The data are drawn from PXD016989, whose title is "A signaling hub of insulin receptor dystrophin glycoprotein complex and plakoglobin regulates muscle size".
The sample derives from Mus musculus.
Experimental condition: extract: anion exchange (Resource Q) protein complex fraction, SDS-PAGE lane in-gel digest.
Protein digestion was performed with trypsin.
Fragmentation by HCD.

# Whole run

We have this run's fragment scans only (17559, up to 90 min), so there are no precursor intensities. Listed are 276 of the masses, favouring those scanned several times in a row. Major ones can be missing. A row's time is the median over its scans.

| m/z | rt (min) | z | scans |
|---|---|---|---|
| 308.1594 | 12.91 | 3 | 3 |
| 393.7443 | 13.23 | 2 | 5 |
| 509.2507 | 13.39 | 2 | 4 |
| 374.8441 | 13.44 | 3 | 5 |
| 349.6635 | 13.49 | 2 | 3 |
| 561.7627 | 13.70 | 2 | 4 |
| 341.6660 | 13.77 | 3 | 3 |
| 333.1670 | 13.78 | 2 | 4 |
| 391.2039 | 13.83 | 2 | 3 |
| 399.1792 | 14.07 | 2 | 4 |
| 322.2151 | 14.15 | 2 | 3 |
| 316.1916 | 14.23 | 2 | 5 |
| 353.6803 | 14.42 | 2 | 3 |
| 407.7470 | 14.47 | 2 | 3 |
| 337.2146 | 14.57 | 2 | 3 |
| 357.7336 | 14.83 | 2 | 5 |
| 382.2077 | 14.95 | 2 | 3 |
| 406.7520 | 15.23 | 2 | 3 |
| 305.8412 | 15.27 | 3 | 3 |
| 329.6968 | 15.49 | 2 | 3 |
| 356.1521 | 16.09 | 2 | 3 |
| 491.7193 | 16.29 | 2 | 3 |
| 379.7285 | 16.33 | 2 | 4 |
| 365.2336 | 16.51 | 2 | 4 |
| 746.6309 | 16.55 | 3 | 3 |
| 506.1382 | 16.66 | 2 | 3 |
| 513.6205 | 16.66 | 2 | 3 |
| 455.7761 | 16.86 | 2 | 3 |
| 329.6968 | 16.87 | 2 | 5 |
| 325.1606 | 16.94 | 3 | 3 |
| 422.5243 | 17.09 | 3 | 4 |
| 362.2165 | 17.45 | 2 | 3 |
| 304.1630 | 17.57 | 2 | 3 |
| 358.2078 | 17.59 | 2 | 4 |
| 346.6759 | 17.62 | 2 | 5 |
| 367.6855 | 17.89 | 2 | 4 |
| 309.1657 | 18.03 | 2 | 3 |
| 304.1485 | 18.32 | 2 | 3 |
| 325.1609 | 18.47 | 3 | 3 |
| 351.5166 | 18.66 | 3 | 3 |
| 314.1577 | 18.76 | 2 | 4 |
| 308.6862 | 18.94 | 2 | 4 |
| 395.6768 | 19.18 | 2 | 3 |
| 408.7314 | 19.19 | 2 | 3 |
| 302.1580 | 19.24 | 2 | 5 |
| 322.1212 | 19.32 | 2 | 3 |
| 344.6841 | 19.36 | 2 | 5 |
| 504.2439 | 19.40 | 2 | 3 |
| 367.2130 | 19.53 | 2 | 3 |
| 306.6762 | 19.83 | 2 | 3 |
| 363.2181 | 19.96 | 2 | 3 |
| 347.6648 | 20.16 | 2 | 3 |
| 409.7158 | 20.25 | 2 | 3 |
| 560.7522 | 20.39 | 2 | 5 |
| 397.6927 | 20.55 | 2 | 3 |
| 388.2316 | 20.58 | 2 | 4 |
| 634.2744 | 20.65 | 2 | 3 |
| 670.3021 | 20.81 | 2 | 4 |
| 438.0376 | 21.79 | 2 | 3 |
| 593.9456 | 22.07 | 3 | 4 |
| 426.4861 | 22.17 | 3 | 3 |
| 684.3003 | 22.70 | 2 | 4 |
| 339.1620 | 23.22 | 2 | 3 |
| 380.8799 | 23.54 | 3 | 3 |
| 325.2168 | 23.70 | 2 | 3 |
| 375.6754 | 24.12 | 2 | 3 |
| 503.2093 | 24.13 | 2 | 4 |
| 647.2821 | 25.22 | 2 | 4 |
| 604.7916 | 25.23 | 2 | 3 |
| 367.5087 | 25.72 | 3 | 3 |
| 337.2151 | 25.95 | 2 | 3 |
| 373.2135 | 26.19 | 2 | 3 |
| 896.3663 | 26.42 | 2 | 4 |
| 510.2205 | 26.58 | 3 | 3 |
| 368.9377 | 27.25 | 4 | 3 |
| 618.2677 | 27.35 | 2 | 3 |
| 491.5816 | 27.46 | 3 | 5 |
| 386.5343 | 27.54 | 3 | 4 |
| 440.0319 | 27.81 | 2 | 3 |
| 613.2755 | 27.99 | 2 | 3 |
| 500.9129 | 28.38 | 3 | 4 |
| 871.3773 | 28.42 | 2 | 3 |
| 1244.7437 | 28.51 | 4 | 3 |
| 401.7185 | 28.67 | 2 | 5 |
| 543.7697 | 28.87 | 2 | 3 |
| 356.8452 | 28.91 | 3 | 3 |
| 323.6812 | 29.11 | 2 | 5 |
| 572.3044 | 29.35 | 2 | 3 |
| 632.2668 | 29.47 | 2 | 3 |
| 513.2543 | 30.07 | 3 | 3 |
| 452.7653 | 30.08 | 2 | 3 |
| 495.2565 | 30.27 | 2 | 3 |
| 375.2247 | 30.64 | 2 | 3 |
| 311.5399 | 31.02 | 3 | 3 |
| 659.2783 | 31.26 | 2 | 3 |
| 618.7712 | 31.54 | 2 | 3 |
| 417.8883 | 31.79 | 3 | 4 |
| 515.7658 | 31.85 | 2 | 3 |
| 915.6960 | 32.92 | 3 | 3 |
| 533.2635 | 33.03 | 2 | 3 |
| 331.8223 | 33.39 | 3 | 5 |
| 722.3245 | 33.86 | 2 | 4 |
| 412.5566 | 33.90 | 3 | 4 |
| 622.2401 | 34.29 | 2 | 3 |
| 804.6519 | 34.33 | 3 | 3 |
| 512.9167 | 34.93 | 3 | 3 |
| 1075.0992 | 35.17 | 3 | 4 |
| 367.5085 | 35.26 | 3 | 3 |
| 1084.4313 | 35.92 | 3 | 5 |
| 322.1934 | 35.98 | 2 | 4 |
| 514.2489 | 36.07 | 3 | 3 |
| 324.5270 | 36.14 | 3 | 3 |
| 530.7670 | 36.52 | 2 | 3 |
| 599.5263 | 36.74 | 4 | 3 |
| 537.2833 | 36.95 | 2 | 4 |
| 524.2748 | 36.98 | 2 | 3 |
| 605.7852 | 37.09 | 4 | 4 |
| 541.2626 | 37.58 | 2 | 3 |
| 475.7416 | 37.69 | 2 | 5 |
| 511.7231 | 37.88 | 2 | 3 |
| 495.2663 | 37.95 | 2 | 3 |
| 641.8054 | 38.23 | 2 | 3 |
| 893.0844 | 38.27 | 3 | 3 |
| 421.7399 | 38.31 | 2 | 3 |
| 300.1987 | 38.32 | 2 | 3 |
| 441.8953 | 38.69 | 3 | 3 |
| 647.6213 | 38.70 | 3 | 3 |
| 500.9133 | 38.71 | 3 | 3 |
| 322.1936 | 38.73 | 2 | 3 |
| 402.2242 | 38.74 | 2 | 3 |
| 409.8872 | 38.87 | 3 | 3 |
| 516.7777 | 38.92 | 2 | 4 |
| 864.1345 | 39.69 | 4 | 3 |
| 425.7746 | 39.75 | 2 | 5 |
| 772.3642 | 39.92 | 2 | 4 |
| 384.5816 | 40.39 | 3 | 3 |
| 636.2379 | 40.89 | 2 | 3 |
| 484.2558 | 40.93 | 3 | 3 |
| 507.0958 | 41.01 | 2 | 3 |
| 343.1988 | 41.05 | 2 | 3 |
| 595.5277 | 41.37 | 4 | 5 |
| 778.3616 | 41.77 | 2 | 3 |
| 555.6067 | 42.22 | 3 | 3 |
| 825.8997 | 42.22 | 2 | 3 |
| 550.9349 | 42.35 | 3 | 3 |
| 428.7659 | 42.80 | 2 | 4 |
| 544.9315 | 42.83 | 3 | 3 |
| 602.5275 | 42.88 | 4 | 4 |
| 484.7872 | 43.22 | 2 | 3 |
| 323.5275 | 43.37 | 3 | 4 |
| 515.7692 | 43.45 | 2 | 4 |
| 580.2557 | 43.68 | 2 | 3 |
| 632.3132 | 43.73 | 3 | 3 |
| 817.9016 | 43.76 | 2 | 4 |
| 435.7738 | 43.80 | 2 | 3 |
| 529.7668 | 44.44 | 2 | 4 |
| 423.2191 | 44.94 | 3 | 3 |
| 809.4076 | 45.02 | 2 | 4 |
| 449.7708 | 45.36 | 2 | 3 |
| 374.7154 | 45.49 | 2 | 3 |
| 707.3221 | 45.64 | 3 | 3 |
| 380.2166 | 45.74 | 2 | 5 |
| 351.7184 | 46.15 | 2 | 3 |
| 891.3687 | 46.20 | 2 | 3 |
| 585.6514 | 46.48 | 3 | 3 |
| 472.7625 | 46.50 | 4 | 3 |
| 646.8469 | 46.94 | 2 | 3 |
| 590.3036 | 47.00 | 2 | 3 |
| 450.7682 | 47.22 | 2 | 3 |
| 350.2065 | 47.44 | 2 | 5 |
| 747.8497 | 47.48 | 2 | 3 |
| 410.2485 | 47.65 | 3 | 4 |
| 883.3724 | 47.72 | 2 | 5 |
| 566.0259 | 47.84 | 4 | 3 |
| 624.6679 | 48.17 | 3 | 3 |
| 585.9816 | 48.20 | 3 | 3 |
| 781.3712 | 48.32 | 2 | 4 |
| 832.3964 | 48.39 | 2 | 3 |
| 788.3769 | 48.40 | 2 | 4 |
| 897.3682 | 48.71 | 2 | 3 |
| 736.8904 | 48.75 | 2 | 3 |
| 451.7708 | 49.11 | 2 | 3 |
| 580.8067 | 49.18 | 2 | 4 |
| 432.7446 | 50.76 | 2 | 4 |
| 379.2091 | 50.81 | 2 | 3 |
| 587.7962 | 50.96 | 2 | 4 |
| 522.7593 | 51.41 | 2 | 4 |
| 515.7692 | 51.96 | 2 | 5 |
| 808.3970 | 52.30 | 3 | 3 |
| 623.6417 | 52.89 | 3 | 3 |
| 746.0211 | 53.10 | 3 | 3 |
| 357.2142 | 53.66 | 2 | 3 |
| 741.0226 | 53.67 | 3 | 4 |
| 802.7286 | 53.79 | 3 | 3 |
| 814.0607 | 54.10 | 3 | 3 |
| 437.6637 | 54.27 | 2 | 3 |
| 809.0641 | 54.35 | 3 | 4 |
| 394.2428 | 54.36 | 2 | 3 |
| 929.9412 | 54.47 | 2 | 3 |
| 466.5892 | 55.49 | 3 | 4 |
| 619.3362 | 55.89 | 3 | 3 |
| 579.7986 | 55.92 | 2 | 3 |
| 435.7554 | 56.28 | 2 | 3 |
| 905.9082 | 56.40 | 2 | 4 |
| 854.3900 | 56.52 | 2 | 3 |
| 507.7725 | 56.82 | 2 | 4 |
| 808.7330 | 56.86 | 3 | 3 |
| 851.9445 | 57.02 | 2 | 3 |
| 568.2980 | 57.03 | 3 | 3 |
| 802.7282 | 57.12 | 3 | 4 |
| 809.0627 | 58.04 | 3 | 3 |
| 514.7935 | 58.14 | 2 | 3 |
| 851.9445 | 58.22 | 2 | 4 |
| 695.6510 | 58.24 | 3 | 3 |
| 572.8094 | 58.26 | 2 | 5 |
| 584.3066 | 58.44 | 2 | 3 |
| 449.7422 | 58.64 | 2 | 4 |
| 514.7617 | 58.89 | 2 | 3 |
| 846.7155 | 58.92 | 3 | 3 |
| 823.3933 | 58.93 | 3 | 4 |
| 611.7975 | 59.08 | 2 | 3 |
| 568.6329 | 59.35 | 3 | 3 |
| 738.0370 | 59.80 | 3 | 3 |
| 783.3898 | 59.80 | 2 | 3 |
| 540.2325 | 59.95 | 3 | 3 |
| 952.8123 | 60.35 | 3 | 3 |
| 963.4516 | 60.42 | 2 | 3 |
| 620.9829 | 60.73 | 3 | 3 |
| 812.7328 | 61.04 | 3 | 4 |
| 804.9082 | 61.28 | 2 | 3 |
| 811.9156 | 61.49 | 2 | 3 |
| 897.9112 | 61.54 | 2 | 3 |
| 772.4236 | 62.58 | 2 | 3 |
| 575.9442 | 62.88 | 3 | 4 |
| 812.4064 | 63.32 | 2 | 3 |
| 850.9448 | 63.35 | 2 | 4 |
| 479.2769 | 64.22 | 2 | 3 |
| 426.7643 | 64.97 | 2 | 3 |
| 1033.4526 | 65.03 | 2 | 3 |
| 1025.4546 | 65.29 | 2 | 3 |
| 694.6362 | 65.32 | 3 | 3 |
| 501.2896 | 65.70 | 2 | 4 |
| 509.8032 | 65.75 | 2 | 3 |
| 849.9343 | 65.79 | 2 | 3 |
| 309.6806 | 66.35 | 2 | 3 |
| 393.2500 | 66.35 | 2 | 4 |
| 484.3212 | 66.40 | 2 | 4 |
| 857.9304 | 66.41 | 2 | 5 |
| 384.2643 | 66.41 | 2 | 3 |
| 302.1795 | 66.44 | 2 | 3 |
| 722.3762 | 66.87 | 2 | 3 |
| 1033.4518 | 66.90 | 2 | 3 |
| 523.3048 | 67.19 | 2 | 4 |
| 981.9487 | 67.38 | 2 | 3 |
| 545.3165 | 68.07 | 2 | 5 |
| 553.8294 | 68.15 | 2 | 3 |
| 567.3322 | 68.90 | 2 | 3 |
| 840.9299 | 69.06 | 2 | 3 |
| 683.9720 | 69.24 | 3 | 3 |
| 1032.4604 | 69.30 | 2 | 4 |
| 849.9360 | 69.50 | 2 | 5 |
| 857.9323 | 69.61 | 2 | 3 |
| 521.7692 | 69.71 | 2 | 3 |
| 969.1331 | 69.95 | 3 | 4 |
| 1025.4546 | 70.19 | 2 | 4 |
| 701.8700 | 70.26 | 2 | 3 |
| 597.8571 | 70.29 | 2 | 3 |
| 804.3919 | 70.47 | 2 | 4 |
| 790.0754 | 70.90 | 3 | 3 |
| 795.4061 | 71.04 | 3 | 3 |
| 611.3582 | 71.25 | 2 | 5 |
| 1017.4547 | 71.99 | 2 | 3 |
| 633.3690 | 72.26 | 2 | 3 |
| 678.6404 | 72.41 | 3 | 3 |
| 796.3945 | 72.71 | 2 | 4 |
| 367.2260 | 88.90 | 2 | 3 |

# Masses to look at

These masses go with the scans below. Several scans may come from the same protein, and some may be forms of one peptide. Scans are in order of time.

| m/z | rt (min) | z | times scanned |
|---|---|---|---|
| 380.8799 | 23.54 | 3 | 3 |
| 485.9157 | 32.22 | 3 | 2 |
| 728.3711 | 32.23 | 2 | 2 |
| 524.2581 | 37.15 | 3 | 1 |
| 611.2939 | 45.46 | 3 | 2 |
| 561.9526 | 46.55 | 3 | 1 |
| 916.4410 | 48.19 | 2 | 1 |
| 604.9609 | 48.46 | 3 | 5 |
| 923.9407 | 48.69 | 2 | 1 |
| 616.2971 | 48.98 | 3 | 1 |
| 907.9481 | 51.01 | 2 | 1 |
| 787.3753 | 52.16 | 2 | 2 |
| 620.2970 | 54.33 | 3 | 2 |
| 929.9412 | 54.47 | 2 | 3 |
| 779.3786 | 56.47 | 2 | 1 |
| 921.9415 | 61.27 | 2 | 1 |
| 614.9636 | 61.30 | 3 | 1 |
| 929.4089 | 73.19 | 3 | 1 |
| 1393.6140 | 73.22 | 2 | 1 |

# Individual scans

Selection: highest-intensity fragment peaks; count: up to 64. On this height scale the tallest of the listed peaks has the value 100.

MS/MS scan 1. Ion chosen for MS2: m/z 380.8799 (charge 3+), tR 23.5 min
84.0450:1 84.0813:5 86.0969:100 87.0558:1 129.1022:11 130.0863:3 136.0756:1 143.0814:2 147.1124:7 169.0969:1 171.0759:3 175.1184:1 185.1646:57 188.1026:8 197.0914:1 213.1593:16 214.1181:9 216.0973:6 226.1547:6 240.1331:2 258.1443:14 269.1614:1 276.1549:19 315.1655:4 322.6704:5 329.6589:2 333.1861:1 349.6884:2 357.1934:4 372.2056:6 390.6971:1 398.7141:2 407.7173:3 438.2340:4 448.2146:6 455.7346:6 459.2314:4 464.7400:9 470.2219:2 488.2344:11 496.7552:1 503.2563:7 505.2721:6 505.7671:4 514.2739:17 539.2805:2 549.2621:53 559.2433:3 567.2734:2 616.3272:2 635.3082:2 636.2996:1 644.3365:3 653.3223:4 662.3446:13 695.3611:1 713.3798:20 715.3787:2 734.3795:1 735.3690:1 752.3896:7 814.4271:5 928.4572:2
Identified fragments:
immonium E-H2O	84.0450
immonium K-NH3	84.0813
immonium L/I	86.0969
immonium N	87.0558
y1-H2O	129.1022
y1-NH3	130.0863
y1	147.1124
a2	185.1646
int(NT-CO)	188.1026
b2	213.1593
int(VN)	214.1181
int(NT)	216.0973
int(PK)	226.1547
y2-H2O	258.1443
y2	276.1549
int(VNT)	315.1655
y6 2+	357.1934
y7-H2O 2+	398.7141
y7 2+	407.7173
int(PKPD)	438.2340
y8-H2O 2+	455.7346
y8 2+	464.7400
y4-H2O	470.2219
y4	488.2344
y9-H2O 2+	505.2721
y9 2+	514.2739
int(PKPDE)	567.2734
y5	616.3272
y6	713.3798
y7	814.4271
Matches:
- IVNTPKPDEK 99%

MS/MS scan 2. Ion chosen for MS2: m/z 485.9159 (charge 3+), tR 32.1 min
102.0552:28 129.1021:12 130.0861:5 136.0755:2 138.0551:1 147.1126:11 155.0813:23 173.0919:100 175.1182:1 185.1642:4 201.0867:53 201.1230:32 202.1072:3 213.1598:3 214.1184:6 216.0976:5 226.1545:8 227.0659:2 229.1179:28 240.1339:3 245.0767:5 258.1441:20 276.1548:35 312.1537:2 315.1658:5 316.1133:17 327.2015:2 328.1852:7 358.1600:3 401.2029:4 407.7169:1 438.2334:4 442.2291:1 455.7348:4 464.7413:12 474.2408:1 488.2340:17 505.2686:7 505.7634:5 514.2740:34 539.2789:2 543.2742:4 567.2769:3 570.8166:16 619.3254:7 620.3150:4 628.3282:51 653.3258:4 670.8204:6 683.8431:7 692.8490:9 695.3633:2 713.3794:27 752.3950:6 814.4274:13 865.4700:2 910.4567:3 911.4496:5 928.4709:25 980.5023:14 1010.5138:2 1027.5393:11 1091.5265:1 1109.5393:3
Compared with scan 1, the neutral mass is about 315.11 Da heavier. The peaks in common include that scan's y1, y2, y4, y6, y7, y7 2+, y8 2+ and y9 2+.
Identified fragments:
immonium E	102.0552
y1-H2O	129.1021
y1-NH3	130.0861
y1	147.1126
a2	173.0919
int(IV-CO)	185.1642
b2	201.0867
int(DI-CO)	201.1230
int(IV)	213.1598
int(VN)	214.1184
int(NT)	216.0976
int(PK)	226.1545
int(ED-H2O)	227.0659
int(DI)	229.1179
int(ED)	245.0767
y2-H2O	258.1441
y2	276.1548
int(VNT)	315.1658
b3	316.1133
int(IVN)	327.2015
int(DIV)	328.1852
int(EDI)	358.1600
y7 2+	407.7169
int(PKPD)	438.2334
int(DIVN)	442.2291
y8-H2O 2+	455.7348
y8 2+	464.7413
y4	488.2340
y9-H2O 2+	505.2686
y9-NH3 2+	505.7634
y9 2+	514.2740
int(PKPDE)	567.2769
y10 2+	570.8166
y11-H2O 2+	619.3254
y11 2+	628.3282
y12-H2O 2+	683.8431
y12 2+	692.8490
y6	713.3794
y7	814.4274
y8-H2O	910.4567
y8-NH3	911.4496
y8	928.4709
y9-NH3	1010.5138
y9	1027.5393
Matches:
- AEDIVNTPKPDEK 99%

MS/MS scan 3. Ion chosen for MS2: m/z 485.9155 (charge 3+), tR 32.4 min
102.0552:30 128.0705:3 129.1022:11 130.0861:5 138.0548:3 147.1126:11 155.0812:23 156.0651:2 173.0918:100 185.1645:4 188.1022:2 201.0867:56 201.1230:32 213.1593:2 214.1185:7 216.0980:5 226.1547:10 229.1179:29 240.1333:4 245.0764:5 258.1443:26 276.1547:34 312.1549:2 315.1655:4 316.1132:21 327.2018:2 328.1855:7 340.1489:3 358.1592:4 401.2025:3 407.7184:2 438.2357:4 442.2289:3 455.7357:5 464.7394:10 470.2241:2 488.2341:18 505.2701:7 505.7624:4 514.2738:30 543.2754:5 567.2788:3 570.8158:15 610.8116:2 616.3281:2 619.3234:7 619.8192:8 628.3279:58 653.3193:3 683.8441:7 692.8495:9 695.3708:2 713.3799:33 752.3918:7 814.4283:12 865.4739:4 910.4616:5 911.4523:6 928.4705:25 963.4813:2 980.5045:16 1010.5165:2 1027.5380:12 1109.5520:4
Same precursor as scan 2 and at about the same time. Recurring here: that scan's y7 2+, y8, y8 2+, y9, y9 2+, y10 2+, y11 2+ and y12 2+.
Identified fragments:
immonium E	102.0552
y1-H2O	129.1022
y1-NH3	130.0861
y1	147.1126
a2	173.0918
int(IV-CO)	185.1645
int(NT-CO)	188.1022
b2	201.0867
int(DI-CO)	201.1230
int(IV)	213.1593
int(VN)	214.1185
int(NT)	216.0980
int(PK)	226.1547
int(DI)	229.1179
int(ED)	245.0764
y2-H2O	258.1443
y2	276.1547
int(VNT)	315.1655
b3	316.1132
int(IVN)	327.2018
int(DIV)	328.1855
int(EDI-H2O)	340.1489
int(EDI)	358.1592
y7 2+	407.7184
int(PKPD)	438.2357
int(DIVN)	442.2289
y8-H2O 2+	455.7357
y8 2+	464.7394
y4-H2O	470.2241
y4	488.2341
y9-H2O 2+	505.2701
y9-NH3 2+	505.7624
y9 2+	514.2738
int(PKPDE)	567.2788
y10 2+	570.8158
y5	616.3281
y11-H2O 2+	619.3234
y11-NH3 2+	619.8192
y11 2+	628.3279
y12-H2O 2+	683.8441
y12 2+	692.8495
y6-H2O	695.3708
y6	713.3799
y7	814.4283
y8-H2O	910.4616
y8-NH3	911.4523
y8	928.4705
y9-NH3	1010.5165
y9	1027.5380
Matches:
- AEDIVNTPKPDEK 99%

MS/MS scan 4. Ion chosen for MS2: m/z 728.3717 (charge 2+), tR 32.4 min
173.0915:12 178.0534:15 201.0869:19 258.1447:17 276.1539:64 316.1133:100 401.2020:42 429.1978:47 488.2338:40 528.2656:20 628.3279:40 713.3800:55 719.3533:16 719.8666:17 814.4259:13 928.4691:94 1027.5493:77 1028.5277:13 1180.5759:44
The same neutral mass as scan 2, in a different charge state and at about the same time. Recurring here: scan 2's b3, y2, y4, y6, y7, y8, y9 and y11 2+.
Identified fragments:
a2	173.0915
b2	201.0869
y2-H2O	258.1447
y2	276.1539
b3	316.1133
a4	401.2020
b4	429.1978
y4	488.2338
b5	528.2656
y11 2+	628.3279
y6	713.3800
precursor-H2O 2+	719.3533
y7	814.4259
y8	928.4691
y9	1027.5493
b11	1180.5759
Matches:
- AEDIVNTPKPDEK 99%

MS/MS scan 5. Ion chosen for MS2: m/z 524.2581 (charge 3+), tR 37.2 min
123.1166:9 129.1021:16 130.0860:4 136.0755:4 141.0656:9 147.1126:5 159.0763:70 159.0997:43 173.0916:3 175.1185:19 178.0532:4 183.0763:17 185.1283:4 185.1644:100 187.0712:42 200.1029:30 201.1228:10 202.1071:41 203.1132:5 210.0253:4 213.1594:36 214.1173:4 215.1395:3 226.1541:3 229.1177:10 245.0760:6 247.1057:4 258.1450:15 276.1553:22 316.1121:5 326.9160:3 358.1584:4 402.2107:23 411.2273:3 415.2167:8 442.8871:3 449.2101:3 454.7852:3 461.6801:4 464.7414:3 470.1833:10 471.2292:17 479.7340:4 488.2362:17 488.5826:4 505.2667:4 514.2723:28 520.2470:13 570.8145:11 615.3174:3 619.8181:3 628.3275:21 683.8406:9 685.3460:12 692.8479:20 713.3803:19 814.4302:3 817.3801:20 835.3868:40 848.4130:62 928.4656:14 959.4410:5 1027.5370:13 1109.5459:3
Relative to scan 4, this peptide measures about 115.02 Da heavier. Recurring here: that scan's y2, y4, y6, y7, y8, y9 and y11 2+. Moved by the same mass: that scan's b2 to 316.1121 (b3 here).
Identified fragments:
y1-H2O	129.1021
y1-NH3	130.0860
y1	147.1126
a2	159.0763
b2	187.0712
y2-H2O	258.1450
y2	276.1553
b3	316.1121
int(EDI)	358.1584
y8 2+	464.7414
y4	488.2362
y9-H2O 2+	505.2667
y9 2+	514.2723
y10 2+	570.8145
y11-NH3 2+	619.8181
y11 2+	628.3275
y12-H2O 2+	683.8406
y12 2+	692.8479
y6	713.3803
y7	814.4302
y8	928.4656
y9	1027.5370
Matches:
- DAEDIVNTPKPDEK 99%

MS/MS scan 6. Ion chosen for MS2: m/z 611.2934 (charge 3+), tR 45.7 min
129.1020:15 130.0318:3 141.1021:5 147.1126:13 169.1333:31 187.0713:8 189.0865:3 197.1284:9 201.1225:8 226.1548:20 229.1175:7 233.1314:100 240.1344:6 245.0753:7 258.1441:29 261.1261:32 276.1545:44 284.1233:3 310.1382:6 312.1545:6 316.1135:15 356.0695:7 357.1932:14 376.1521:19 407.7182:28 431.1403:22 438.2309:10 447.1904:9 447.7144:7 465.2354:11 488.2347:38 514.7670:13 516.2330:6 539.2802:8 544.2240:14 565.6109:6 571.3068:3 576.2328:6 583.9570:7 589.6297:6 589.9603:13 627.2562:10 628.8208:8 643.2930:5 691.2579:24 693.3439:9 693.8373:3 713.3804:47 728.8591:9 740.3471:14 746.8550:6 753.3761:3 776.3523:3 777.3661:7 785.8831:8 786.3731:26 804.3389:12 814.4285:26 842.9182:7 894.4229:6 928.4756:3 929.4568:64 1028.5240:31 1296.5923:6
Against scan 5, this peptide measures about 261.11 Da heavier. Shared peaks include scan 5's y1, y2, y4, y6 and y7.
Identified fragments:
y1-H2O	129.1020
y1	147.1126
int(DA)	187.0713
b2-CH4SO	197.1284
int(LD-CO)	201.1225
int(PK)	226.1548
int(LD)	229.1175
a2	233.1314
int(ED)	245.0753
y2-H2O	258.1441
b2	261.1261
y2	276.1545
b3-CH4SO	312.1545
int(DAE)	316.1135
y6 2+	357.1932
b3	376.1521
y7 2+	407.7182
int(DAED)	431.1403
int(PKPD)	438.2309
b4	447.1904
y8 2+	465.2354
y4	488.2347
y9 2+	514.7670
y10 2+	571.3068
b5	576.2328
precursor-CH4SO 3+	589.9603
b6-CH4SO	627.2562
y11 2+	628.8208
b6	691.2579
y12 2+	693.3439
y6	713.3804
y13 2+	728.8591
b7-CH4SO	740.3471
a7	776.3523
y14-H2O 2+	777.3661
y14 2+	786.3731
b7	804.3389
y7	814.4285
y15 2+	842.9182
y8	929.4568
y9	1028.5240
Matches:
- M[Oxidation]LDAEDIVN[Deamidated]TPKPDEK 99%

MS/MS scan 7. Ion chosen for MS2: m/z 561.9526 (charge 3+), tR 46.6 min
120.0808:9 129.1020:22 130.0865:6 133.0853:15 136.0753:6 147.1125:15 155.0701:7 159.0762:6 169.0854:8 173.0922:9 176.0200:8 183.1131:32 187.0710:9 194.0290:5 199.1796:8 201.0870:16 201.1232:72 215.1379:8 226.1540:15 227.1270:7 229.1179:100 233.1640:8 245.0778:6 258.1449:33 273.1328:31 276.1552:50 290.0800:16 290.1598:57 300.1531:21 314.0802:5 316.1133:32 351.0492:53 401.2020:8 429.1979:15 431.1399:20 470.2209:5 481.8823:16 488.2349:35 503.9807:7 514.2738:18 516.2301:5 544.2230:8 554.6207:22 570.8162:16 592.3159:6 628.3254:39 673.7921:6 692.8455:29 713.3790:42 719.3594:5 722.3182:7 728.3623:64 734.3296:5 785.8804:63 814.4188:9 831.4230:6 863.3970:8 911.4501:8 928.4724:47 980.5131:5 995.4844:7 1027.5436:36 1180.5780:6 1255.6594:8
Relative to scan 5, this peptide measures about 113.08 Da heavier. The peaks in common include that scan's y6, y7, y8, y9, y9 2+, y10 2+, y11 2+ and y12 2+. Shifted by that mass: that scan's b2 to 300.1531 (b3 here), b3 to 429.1979 (b4 here).
Identified fragments:
y1-H2O	129.1020
y1-NH3	130.0865
y1	147.1125
int(DA-CO)	159.0762
int(AE-CO)	173.0922
int(DA)	187.0710
int(AE)	201.0870
a2	201.1232
int(PK)	226.1540
b2	229.1179
int(ED)	245.0778
y2-H2O	258.1449
y2	276.1552
b3	300.1531
int(DAE)	316.1133
a4	401.2020
b4	429.1979
int(DAED)	431.1399
y4-H2O	470.2209
y4	488.2349
y9 2+	514.2738
a5	516.2301
b5	544.2230
y10 2+	570.8162
y11 2+	628.3254
y12 2+	692.8455
y6	713.3790
y13-H2O 2+	719.3594
y13 2+	728.3623
y14 2+	785.8804
y7	814.4188
y8-NH3	911.4501
y8	928.4724
y9	1027.5436
y11	1255.6594
Matches:
- LDAEDIVNTPKPDEK 99%

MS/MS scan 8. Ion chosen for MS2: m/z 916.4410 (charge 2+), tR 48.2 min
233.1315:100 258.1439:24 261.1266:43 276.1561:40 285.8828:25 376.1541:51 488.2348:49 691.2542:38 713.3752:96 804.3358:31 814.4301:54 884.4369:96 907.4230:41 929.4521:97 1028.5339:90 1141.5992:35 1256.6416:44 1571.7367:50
The same neutral mass as scan 6, in a different charge state, but 2 min later. Shared peaks include scan 6's b6, b7, y2, y4, y6, y7, y8 and y9.
Identified fragments:
a2	233.1315
y2-H2O	258.1439
b2	261.1266
y2	276.1561
b3	376.1541
y4	488.2348
b6	691.2542
y6	713.3752
b7	804.3358
y7	814.4301
precursor-CH4SO 2+	884.4369
precursor-H2O 2+	907.4230
y8	929.4521
y9	1028.5339
y10	1141.5992
y11	1256.6416
y14	1571.7367
Matches:
- M[Oxidation]LDAEDIVN[Deamidated]TPKPDEK 90%

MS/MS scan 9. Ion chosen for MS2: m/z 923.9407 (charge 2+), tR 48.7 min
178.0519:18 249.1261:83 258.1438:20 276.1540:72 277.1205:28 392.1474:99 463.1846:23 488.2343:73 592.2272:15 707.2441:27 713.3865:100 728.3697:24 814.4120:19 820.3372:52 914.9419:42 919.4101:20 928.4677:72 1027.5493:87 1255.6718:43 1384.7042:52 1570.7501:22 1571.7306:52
Compared with scan 7, this peptide measures about 163.03 Da heavier. Recurring here: that scan's y2, y4, y6, y8, y9, y11 and y13 2+. Moved by the same mass: scan 7's b2 to 392.1474 (b3 here), b3 to 463.1846 (b4 here), b4 to 592.2272 (b5 here), b5 to 707.2441 (b6 here).
Identified fragments:
a2	249.1261
y2-H2O	258.1438
y2	276.1540
b2	277.1205
b3	392.1474
b4	463.1846
y4	488.2343
b5	592.2272
b6	707.2441
y6	713.3865
y13 2+	728.3697
b7	820.3372
precursor-H2O 2+	914.9419
b8	919.4101
y8	928.4677
y9	1027.5493
y11	1255.6718
y12	1384.7042
y14	1570.7501
b14	1571.7306
Matches:
- M[Dioxidation]LDAEDIVNTPKPDEK 90%

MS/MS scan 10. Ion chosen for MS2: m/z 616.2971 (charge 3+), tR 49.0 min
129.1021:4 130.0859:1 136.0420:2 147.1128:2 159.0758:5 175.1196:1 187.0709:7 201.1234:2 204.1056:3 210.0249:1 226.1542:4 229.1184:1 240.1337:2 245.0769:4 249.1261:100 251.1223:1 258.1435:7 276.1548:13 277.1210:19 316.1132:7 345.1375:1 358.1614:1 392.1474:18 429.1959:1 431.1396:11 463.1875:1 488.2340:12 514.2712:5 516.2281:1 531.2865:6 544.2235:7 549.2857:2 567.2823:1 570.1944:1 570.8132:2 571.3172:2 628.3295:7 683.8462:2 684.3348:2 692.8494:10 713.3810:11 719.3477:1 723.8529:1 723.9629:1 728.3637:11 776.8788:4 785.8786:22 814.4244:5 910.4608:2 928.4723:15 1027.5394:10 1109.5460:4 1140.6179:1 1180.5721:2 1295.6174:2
Same neutral mass as scan 9, in a different charge state and at about the same time. The peaks in common include that scan's b3, b4, y2, y4, y6, y8, y9 and y13 2+.
Identified fragments:
y1-H2O	129.1021
y1-NH3	130.0859
a1	136.0420
y1	147.1128
int(DA-CO)	159.0758
int(DA)	187.0709
int(LD-CO)	201.1234
int(PK)	226.1542
int(LD)	229.1184
int(ED)	245.0769
a2	249.1261
y2-H2O	258.1435
y2	276.1548
b2	277.1210
int(DAE)	316.1132
int(EDI)	358.1614
b3	392.1474
int(LDAE)	429.1959
int(DAED)	431.1396
b4	463.1875
y4	488.2340
y9 2+	514.2712
y10 2+	570.8132
y10 2+ 13C	571.3172
y11 2+	628.3295
y12-H2O 2+	683.8462
y12-NH3 2+	684.3348
y12 2+	692.8494
y6	713.3810
y13 2+	728.3637
y14-H2O 2+	776.8788
y14 2+	785.8786
y7	814.4244
y8-H2O	910.4608
y8	928.4723
y9	1027.5394
y10	1140.6179
Matches:
- M[Dioxidation]LDAEDIVNTPKPDEK 85%
- another sequence or form 15%

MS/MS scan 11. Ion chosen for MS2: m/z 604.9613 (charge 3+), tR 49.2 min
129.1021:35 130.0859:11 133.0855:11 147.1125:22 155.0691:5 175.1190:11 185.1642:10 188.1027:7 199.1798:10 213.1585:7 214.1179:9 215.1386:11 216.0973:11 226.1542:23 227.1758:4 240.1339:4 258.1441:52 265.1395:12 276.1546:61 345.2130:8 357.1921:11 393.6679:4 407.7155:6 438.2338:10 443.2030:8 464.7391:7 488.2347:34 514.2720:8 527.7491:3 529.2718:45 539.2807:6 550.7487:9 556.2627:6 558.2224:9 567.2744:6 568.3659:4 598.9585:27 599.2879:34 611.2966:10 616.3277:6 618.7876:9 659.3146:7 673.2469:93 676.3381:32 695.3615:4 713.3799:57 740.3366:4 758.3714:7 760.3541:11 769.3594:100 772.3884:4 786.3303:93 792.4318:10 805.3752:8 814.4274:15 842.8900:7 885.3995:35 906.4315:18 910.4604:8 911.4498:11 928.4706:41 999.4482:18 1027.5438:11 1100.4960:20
Compared with scan 6, the neutral mass is about 19.00 Da lighter. The peaks in common include scan 6's y1, y2, y4, y6, y6 2+, y7 and y7 2+.
Identified fragments:
y1-H2O	129.1021
y1-NH3	130.0859
y1	147.1125
int(IV-CO)	185.1642
int(NT-CO)	188.1027
int(IV)	213.1585
int(VN)	214.1179
int(NT)	216.0973
int(PK)	226.1542
y2-H2O	258.1441
y2	276.1546
y6 2+	357.1921
y7 2+	407.7155
int(PKPD)	438.2338
y8 2+	464.7391
y4	488.2347
y9 2+	514.2720
b5	558.2224
int(PKPDE)	567.2744
precursor-H2O 3+	598.9585
precursor-NH3 3+	599.2879
y5	616.3277
b6	673.2469
y6	713.3799
b14-H2O 2+	760.3541
b14 2+	769.3594
b7	786.3303
y7	814.4274
b8	885.3995
y8-H2O	910.4604
y8-NH3	911.4498
y8	928.4706
b9	999.4482
y9	1027.5438
b10	1100.4960
Matches:
- M[Oxidation]LD[Dehydrated]AEDIVNTPKPDEK 50%
- M[Oxidation]LDAED[Dehydrated]IVNTPKPDEK 30%
- M[Oxidation]LDAE[Dehydrated]DIVNTPKPDEK 10%
- another sequence or form 10%
Localization is not certain.

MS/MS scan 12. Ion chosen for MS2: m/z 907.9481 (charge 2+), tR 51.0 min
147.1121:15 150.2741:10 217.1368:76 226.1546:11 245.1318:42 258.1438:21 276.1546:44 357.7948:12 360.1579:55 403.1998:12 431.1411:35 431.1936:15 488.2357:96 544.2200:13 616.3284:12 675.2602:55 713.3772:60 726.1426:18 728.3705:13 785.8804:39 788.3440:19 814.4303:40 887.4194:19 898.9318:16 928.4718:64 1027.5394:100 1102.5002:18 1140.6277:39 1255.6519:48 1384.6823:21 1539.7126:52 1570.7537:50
Against scan 9, this peptide measures about 31.99 Da lighter. The peaks in common include that scan's y4, y6, y8, y9, y11, y12, y13 2+ and y14. Moved by the same mass: scan 9's b2 to 245.1318, b3 to 360.1579, b4 to 431.1936, b6 to 675.2602, b7 to 788.3440.
Identified fragments:
y1	147.1121
a2	217.1368
int(PK)	226.1546
b2	245.1318
y2-H2O	258.1438
y2	276.1546
b3	360.1579
a4	403.1998
int(DAED)	431.1411
b4	431.1936
y4	488.2357
y5	616.3284
b6	675.2602
y6	713.3772
y13 2+	728.3705
y14 2+	785.8804
b7	788.3440
y7	814.4303
b8	887.4194
precursor-H2O 2+	898.9318
y8	928.4718
y9	1027.5394
b10	1102.5002
y10	1140.6277
y11	1255.6519
y12	1384.6823
b14	1539.7126
y14	1570.7537
Matches:
- MLDAEDIVNTPKPDEK 99%

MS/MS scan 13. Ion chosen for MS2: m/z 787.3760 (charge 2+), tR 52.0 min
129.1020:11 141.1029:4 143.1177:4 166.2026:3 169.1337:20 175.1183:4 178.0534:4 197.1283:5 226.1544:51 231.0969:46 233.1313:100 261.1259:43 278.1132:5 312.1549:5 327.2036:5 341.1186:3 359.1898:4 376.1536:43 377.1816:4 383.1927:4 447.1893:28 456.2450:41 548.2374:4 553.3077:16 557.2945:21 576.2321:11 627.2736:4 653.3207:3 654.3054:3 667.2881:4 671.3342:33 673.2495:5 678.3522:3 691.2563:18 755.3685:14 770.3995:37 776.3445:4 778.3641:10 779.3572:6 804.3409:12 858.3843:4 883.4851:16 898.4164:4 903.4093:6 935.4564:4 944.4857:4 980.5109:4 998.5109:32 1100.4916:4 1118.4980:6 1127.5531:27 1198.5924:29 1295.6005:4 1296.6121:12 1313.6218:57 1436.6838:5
Against scan 6, this peptide measures about 258.12 Da lighter. Recurring here: that scan's b2, b3, b4, b5, b6 and b7. Shifted by that mass: that scan's y8 to 671.3342 (y6 here), y9 to 770.3995 (y7 here).
Identified fragments:
b2-CH4SO	197.1283
int(PK)	226.1544
y2	231.0969
a2	233.1313
b2	261.1259
b3-CH4SO	312.1549
int(IVN)	327.2036
y3	359.1898
b3	376.1536
b4-CH4SO	383.1927
b4	447.1893
y4	456.2450
a5	548.2374
y5	557.2945
b5	576.2321
y6-H2O	653.3207
y6-NH3	654.3054
y6	671.3342
b6-H2O	673.2495
b6	691.2563
precursor-CH4SO 2+	755.3685
y7	770.3995
a7	776.3445
precursor-H2O 2+	778.3641
b7	804.3409
y8	883.4851
b8	903.4093
y9	998.5109
b10-H2O	1100.4916
b10	1118.4980
y10	1127.5531
y11	1198.5924
y12-H2O	1295.6005
y12	1313.6218
Matches:
- M[Oxidation]LDAEDIVNTPKPD 99%

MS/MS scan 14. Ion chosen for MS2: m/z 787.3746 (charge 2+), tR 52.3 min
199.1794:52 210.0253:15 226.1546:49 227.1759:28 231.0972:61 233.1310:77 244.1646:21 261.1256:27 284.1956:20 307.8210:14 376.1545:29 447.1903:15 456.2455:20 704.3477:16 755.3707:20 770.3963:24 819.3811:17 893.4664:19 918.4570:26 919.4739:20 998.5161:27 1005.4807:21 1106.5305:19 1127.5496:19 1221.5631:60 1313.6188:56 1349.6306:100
The same precursor as scan 13 and at about the same time. Shared peaks include scan 13's b3, b4, y2, y4, y7, y9, y10 and y12.
Identified fragments:
int(PK)	226.1546
y2	231.0972
a2	233.1310
b2	261.1256
b3	376.1545
b4	447.1903
y4	456.2455
precursor-CH4SO 2+	755.3707
y7	770.3963
y9	998.5161
y10	1127.5496
y12	1313.6188
Matches:
- M[Oxidation]LDAEDIVNTPKPD 99%

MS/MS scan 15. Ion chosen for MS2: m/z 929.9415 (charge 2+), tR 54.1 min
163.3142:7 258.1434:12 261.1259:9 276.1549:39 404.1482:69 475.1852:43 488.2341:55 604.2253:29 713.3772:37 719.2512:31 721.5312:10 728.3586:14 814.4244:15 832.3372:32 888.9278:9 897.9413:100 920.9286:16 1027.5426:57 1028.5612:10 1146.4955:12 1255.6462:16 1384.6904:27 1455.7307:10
Against scan 8, this peptide measures about 27.00 Da heavier. The peaks in common include scan 8's y2, y4, y6 and y7.
Identified fragments:
y2-H2O	258.1434
a2	261.1259
y2	276.1549
b3	404.1482
b4	475.1852
y4	488.2341
b5	604.2253
y6	713.3772
b6	719.2512
y7	814.4244
b7	832.3372
precursor-CH4SO 2+	897.9413
precursor-H2O 2+	920.9286
y9	1027.5426
b10	1146.4955
y11	1255.6462
y12	1384.6904
y13	1455.7307
Matches:
- [Formyl]-M[Oxidation]LDAEDIVNTPKPDEK 90%

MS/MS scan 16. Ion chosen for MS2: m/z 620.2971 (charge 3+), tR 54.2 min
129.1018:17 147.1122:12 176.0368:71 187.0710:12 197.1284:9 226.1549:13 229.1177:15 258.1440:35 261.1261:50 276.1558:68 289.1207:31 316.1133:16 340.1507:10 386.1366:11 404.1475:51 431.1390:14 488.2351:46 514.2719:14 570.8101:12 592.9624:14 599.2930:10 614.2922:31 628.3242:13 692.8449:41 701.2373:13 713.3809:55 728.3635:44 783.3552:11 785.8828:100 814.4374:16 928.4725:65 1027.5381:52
Same neutral mass as scan 15, at another charge and at about the same time. Shared peaks include that scan's b3, y2, y4, y6, y7 and y9.
Identified fragments:
y1-H2O	129.1018
y1	147.1122
b1	176.0368
int(DA)	187.0710
int(PK)	226.1549
int(LD)	229.1177
y2-H2O	258.1440
a2	261.1261
y2	276.1558
b2	289.1207
int(DAE)	316.1133
b3-CH4SO	340.1507
b3-H2O	386.1366
b3	404.1475
int(DAED)	431.1390
y4	488.2351
y9 2+	514.2719
y10 2+	570.8101
y5-NH3	599.2930
precursor-H2O 3+	614.2922
y11 2+	628.3242
y12 2+	692.8449
b6-H2O	701.2373
y6	713.3809
y13 2+	728.3635
b14-H2O 2+	783.3552
y14 2+	785.8828
y7	814.4374
y8	928.4725
y9	1027.5381
Matches:
- [Formyl]-M[Oxidation]LDAEDIVNTPKPDEK 85%
- another sequence or form 15%

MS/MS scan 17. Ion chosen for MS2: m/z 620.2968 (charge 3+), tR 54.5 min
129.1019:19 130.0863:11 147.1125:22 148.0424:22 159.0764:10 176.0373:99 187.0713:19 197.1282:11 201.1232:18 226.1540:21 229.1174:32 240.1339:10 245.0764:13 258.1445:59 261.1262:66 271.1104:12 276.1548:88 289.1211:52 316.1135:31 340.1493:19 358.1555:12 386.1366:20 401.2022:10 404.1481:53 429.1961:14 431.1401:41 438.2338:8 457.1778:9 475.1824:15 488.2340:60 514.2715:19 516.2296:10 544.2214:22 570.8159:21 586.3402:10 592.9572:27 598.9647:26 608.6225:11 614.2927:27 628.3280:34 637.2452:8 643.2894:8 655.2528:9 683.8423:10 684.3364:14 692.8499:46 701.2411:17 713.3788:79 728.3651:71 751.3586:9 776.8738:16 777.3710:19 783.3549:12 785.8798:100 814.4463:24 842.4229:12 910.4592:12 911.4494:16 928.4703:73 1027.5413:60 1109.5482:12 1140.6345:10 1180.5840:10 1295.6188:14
Same neutral mass as scan 15, in a different charge state and at about the same time. The peaks in common include scan 15's b3, b4, y2, y4, y6 and y9.
Identified fragments:
y1-H2O	129.1019
y1-NH3	130.0863
y1	147.1125
a1	148.0424
int(DA-CO)	159.0764
b1	176.0373
int(DA)	187.0713
int(LD-CO)	201.1232
int(PK)	226.1540
int(LD)	229.1174
int(ED)	245.0764
y2-H2O	258.1445
a2	261.1262
b2-H2O	271.1104
y2	276.1548
b2	289.1211
int(DAE)	316.1135
b3-CH4SO	340.1493
b3-H2O	386.1366
b3	404.1481
int(LDAE)	429.1961
int(DAED)	431.1401
int(PKPD)	438.2338
b4-H2O	457.1778
b4	475.1824
y4	488.2340
y9 2+	514.2715
y10 2+	570.8159
precursor-CH4SO 3+	598.9647
precursor-H2O 3+	614.2927
y11 2+	628.3280
b6-CH4SO	655.2528
y12-H2O 2+	683.8423
y12-NH3 2+	684.3364
y12 2+	692.8499
b6-H2O	701.2411
y6	713.3788
y13 2+	728.3651
y14-H2O 2+	776.8738
y14-NH3 2+	777.3710
b14-H2O 2+	783.3549
y14 2+	785.8798
y15 2+	842.4229
y8-H2O	910.4592
y8-NH3	911.4494
y8	928.4703
y9	1027.5413
Matches:
- [Formyl]-M[Oxidation]LDAEDIVNTPKPDEK 90%

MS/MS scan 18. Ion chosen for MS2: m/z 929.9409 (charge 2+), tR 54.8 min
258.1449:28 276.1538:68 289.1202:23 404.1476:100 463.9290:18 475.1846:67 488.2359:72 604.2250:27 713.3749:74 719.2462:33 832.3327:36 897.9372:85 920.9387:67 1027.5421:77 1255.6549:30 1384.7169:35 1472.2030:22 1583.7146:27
Same precursor as scan 15. Recurring here: that scan's b5, b6, b7, y2, y4, y6, y9 and y11.
Identified fragments:
y2-H2O	258.1449
y2	276.1538
b2	289.1202
b3	404.1476
b4	475.1846
y4	488.2359
b5	604.2250
y6	713.3749
b6	719.2462
b7	832.3327
precursor-CH4SO 2+	897.9372
precursor-H2O 2+	920.9387
y9	1027.5421
y11	1255.6549
b14	1583.7146
Matches:
- [Formyl]-M[Oxidation]LDAEDIVNTPKPDEK 90%

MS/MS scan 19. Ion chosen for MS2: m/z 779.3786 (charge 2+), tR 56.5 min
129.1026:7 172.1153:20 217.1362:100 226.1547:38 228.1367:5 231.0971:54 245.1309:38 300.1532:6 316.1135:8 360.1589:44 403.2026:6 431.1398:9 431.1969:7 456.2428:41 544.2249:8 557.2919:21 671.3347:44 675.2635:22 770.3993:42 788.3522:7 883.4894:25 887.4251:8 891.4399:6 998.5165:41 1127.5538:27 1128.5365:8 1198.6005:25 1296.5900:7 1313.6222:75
Against scan 14, this peptide measures about 15.99 Da lighter. The peaks in common include that scan's y2, y4, y7, y9, y10 and y12. Moved by the same mass: that scan's b2 to 245.1309, b3 to 360.1589, b4 to 431.1969.
Identified fragments:
a2	217.1362
int(PK)	226.1547
y2	231.0971
b2	245.1309
int(LDA)	300.1532
int(DAE)	316.1135
b3	360.1589
a4	403.2026
int(DAED)	431.1398
b4	431.1969
y4	456.2428
y5	557.2919
y6	671.3347
b6	675.2635
y7	770.3993
b7	788.3522
y8	883.4894
b8	887.4251
y9	998.5165
y10	1127.5538
y11	1198.6005
y12-NH3	1296.5900
y12	1313.6222
Matches:
- MLDAEDIVNTPKPD 99%

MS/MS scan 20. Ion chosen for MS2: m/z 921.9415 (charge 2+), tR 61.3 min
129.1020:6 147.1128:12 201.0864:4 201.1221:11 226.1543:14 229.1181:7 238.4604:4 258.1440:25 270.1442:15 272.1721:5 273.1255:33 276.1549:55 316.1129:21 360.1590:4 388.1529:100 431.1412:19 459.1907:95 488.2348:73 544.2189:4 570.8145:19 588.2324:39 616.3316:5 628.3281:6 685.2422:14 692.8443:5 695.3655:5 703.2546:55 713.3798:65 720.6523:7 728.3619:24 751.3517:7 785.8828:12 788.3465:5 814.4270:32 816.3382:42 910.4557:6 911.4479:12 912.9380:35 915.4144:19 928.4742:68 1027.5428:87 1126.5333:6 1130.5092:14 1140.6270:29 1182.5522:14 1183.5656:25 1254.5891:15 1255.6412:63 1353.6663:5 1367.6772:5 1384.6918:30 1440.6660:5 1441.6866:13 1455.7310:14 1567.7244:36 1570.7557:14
Against scan 18, the neutral mass is about 16.00 Da lighter. The peaks in common include scan 18's y2, y4, y6, y9 and y11. Moved by the same mass: that scan's b2 to 273.1255, b3 to 388.1529, b4 to 459.1907, b5 to 588.2324, b6 to 703.2546.
Identified fragments:
y1-H2O	129.1020
y1	147.1128
int(AE)	201.0864
int(LD-CO)	201.1221
int(PK)	226.1543
int(LD)	229.1181
y2-H2O	258.1440
b2	273.1255
y2	276.1549
int(DAE)	316.1129
a3	360.1590
b3	388.1529
int(DAED)	431.1412
b4	459.1907
y4	488.2348
y10 2+	570.8145
b5	588.2324
y5	616.3316
y11 2+	628.3281
b6-H2O	685.2422
y12 2+	692.8443
y6-H2O	695.3655
b6	703.2546
y6	713.3798
y13 2+	728.3619
y14 2+	785.8828
a7	788.3465
y7	814.4270
b7	816.3382
y8-H2O	910.4557
y8-NH3	911.4479
precursor-H2O 2+	912.9380
b8	915.4144
y8	928.4742
y9	1027.5428
b10	1130.5092
y10	1140.6270
y11	1255.6412
y12-NH3	1367.6772
y12	1384.6918
y13	1455.7310
b14	1567.7244
y14	1570.7557
Matches:
- [Formyl]-MLDAEDIVNTPKPDEK 90%

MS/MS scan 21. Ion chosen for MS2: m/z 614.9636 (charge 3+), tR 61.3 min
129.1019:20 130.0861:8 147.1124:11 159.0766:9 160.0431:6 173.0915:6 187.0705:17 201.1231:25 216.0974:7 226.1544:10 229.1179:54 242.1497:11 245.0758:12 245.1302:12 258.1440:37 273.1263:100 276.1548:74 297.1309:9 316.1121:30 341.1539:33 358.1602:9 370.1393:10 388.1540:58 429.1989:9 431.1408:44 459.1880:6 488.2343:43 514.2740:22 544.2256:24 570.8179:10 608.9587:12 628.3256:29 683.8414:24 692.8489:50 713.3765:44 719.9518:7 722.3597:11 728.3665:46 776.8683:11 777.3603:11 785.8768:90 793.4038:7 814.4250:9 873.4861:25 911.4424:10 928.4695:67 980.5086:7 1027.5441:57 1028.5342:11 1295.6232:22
Same neutral mass as scan 20, at another charge and at about the same time. Recurring here: scan 20's y7, y8, y9, y10 2+, y11 2+, y12 2+, y13 2+ and y14 2+.
Identified fragments:
y1-H2O	129.1019
y1-NH3	130.0861
y1	147.1124
int(DA-CO)	159.0766
b1	160.0431
int(DA)	187.0705
int(LD-CO)	201.1231
int(NT)	216.0974
int(PK)	226.1544
int(LD)	229.1179
int(ED)	245.0758
a2	245.1302
y2-H2O	258.1440
b2	273.1263
y2	276.1548
int(DAE)	316.1121
int(EDI)	358.1602
b3-H2O	370.1393
b3	388.1540
int(LDAE)	429.1989
int(DAED)	431.1408
b4	459.1880
y4	488.2343
y9 2+	514.2740
y10 2+	570.8179
precursor-H2O 3+	608.9587
y11 2+	628.3256
y12-H2O 2+	683.8414
y12 2+	692.8489
y6	713.3765
y13 2+	728.3665
y14-H2O 2+	776.8683
y14-NH3 2+	777.3603
y14 2+	785.8768
y7	814.4250
y8-NH3	911.4424
y8	928.4695
y9	1027.5441
Matches:
- [Formyl]-MLDAEDIVNTPKPDEK 75%
- another sequence or form 25%

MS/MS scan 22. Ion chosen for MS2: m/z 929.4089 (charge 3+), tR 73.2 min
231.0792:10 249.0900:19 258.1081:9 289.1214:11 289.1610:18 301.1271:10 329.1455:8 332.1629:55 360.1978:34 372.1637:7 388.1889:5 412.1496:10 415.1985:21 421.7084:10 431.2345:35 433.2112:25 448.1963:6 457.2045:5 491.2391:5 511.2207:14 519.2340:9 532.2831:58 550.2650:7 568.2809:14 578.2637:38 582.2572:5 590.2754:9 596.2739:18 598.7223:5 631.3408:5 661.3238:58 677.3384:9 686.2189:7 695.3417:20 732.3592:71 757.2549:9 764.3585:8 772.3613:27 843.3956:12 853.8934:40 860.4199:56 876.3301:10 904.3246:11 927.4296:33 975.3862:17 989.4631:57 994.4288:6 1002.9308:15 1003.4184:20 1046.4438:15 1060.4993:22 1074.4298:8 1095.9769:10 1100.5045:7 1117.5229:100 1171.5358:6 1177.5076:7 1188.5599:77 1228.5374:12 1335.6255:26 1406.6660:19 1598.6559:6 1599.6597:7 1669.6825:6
Identified fragments:
int(M[Oxidation]T-H2O)	231.0792
int(M[Oxidation]T)	249.0900
int(EQ)	258.1081
y2	289.1610
int(YH)	301.1271
int(AEQ)	329.1455
b3	332.1629
y3	360.1978
int(YHA)	372.1637
int(M[Oxidation]TY)	412.1496
b4-H2O	415.1985
y8-H2O 2+	421.7084
y4	431.2345
b4	433.2112
int(FYH)	448.1963
int(M[Oxidation]TYV)	511.2207
int(FYHA)	519.2340
y5	532.2831
a5	568.2809
b5-H2O	578.2637
b5	596.2739
b6-CH4SO	631.3408
y6	661.3238
b6	695.3417
y7	732.3592
b7-H2O	764.3585
y15 2+	772.3613
y8-NH3	843.3956
y16 2+	853.8934
y8	860.4199
y17 2+	927.4296
y9	989.4631
y18 2+	1002.9308
y19 2+	1046.4438
y10	1060.4993
y20 2+	1095.9769
y11	1117.5229
y12-NH3	1171.5358
y21 2+	1177.5076
y12	1188.5599
y13	1335.6255
y14	1406.6660
b13	1598.6559
b13 13C	1599.6597
Matches:
- AIM[Oxidation]TYVSC[Trioxidation]FYHAFAGAEQAETAANR 90%

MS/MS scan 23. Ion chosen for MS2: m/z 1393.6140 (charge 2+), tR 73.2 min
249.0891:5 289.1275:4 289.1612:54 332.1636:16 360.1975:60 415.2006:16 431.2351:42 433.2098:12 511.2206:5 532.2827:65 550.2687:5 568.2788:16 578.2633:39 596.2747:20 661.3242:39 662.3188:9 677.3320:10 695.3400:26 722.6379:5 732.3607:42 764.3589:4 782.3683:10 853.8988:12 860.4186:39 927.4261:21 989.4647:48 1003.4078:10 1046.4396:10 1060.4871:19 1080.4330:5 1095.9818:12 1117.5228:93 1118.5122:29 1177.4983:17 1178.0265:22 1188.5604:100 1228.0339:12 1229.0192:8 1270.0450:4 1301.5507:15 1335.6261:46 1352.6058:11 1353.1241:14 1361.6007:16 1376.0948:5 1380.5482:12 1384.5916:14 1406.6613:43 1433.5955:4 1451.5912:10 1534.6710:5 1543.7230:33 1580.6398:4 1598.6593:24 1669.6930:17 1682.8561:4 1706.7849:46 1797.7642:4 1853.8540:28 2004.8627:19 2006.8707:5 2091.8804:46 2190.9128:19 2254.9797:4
Same neutral mass as scan 22, at another charge and at about the same time. Shared peaks include that scan's y12, y13, y14, y16 2+, y17 2+, y19 2+, y20 2+ and y21 2+.
Identified fragments:
int(M[Oxidation]T)	249.0891
y2	289.1612
b3	332.1636
y3	360.1975
b4-H2O	415.2006
y4	431.2351
b4	433.2098
int(M[Oxidation]TYV)	511.2206
y5	532.2827
a5	568.2788
b5-H2O	578.2633
b5	596.2747
y6	661.3242
b6-H2O	677.3320
b6	695.3400
y7	732.3607
b7-H2O	764.3589
b7	782.3683
y16 2+	853.8988
y8	860.4186
y17 2+	927.4261
y9	989.4647
y19 2+	1046.4396
y10	1060.4871
b9	1080.4330
y20 2+	1095.9818
y11	1117.5228
y21 2+	1177.4983
y12	1188.5604
y22 2+	1228.0339
y23 2+	1301.5507
y13	1335.6261
b11	1380.5482
precursor-H2O 2+	1384.5916
y14	1406.6613
b12-H2O	1433.5955
b12	1451.5912
b13-CH4SO	1534.6710
y15	1543.7230
b13-H2O	1580.6398
b13	1598.6593
b14	1669.6930
y16	1706.7849
b16	1797.7642
y17	1853.8540
y18	2004.8627
y19	2091.8804
Matches:
- AIM[Oxidation]TYVSC[Trioxidation]FYHAFAGAEQAETAANR 90%

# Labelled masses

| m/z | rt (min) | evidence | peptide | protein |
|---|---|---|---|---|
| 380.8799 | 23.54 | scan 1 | IVNTPKPDEK | Actn3 |
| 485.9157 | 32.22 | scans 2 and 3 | AEDIVNTPKPDEK | Actn3 |
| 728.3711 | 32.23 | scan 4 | AEDIVNTPKPDEK | Actn3 |
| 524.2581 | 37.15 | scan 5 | DAEDIVNTPKPDEK | Actn3 |
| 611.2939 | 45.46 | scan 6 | M[Oxidation]LDAEDIVN[Deamidated]TPKPDEK | Actn3 |
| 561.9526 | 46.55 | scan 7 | LDAEDIVNTPKPDEK | Actn3 |
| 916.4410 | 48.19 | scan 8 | M[Oxidation]LDAEDIVN[Deamidated]TPKPDEK | Actn3 |
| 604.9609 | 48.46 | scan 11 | M[Oxidation]LD[Dehydrated]AEDIVNTPKPDEK (site uncertain) | Actn3 |
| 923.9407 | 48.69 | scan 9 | M[Dioxidation]LDAEDIVNTPKPDEK | Actn3 |
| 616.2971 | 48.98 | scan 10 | M[Dioxidation]LDAEDIVNTPKPDEK | Actn3 |
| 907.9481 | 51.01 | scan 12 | MLDAEDIVNTPKPDEK | Actn3 |
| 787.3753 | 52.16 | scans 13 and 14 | M[Oxidation]LDAEDIVNTPKPD | Actn3 (or a close relative) |
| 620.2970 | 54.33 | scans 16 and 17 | [Formyl]-M[Oxidation]LDAEDIVNTPKPDEK | Actn3 |
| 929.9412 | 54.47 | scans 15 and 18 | [Formyl]-M[Oxidation]LDAEDIVNTPKPDEK | Actn3 |
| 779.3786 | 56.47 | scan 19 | MLDAEDIVNTPKPD | Actn3 (or a close relative) |
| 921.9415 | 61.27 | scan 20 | [Formyl]-MLDAEDIVNTPKPDEK | Actn3 |
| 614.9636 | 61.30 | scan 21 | [Formyl]-MLDAEDIVNTPKPDEK (uncertain) | Actn3, if the peptide is right |
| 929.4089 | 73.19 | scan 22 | AIM[Oxidation]TYVSC[Trioxidation]FYHAFAGAEQAETAANR | Actn3 (or a close relative) |
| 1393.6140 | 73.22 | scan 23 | AIM[Oxidation]TYVSC[Trioxidation]FYHAFAGAEQAETAANR | Actn3 (or a close relative) |

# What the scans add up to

- Scans 1, 2, 3, 4, 5, 6, 7, 8, 9, 10, 11, 12, 13, 14, 15, 16, 17, 18, 19, 20, 22 and 23: 7 peptides of Alpha-actinin-3 (Actn3, O88990). These scans cover residues 234-274 of its 900 residues. 2 of the peptides could also come from a close relative. Scan 21 may belong here too.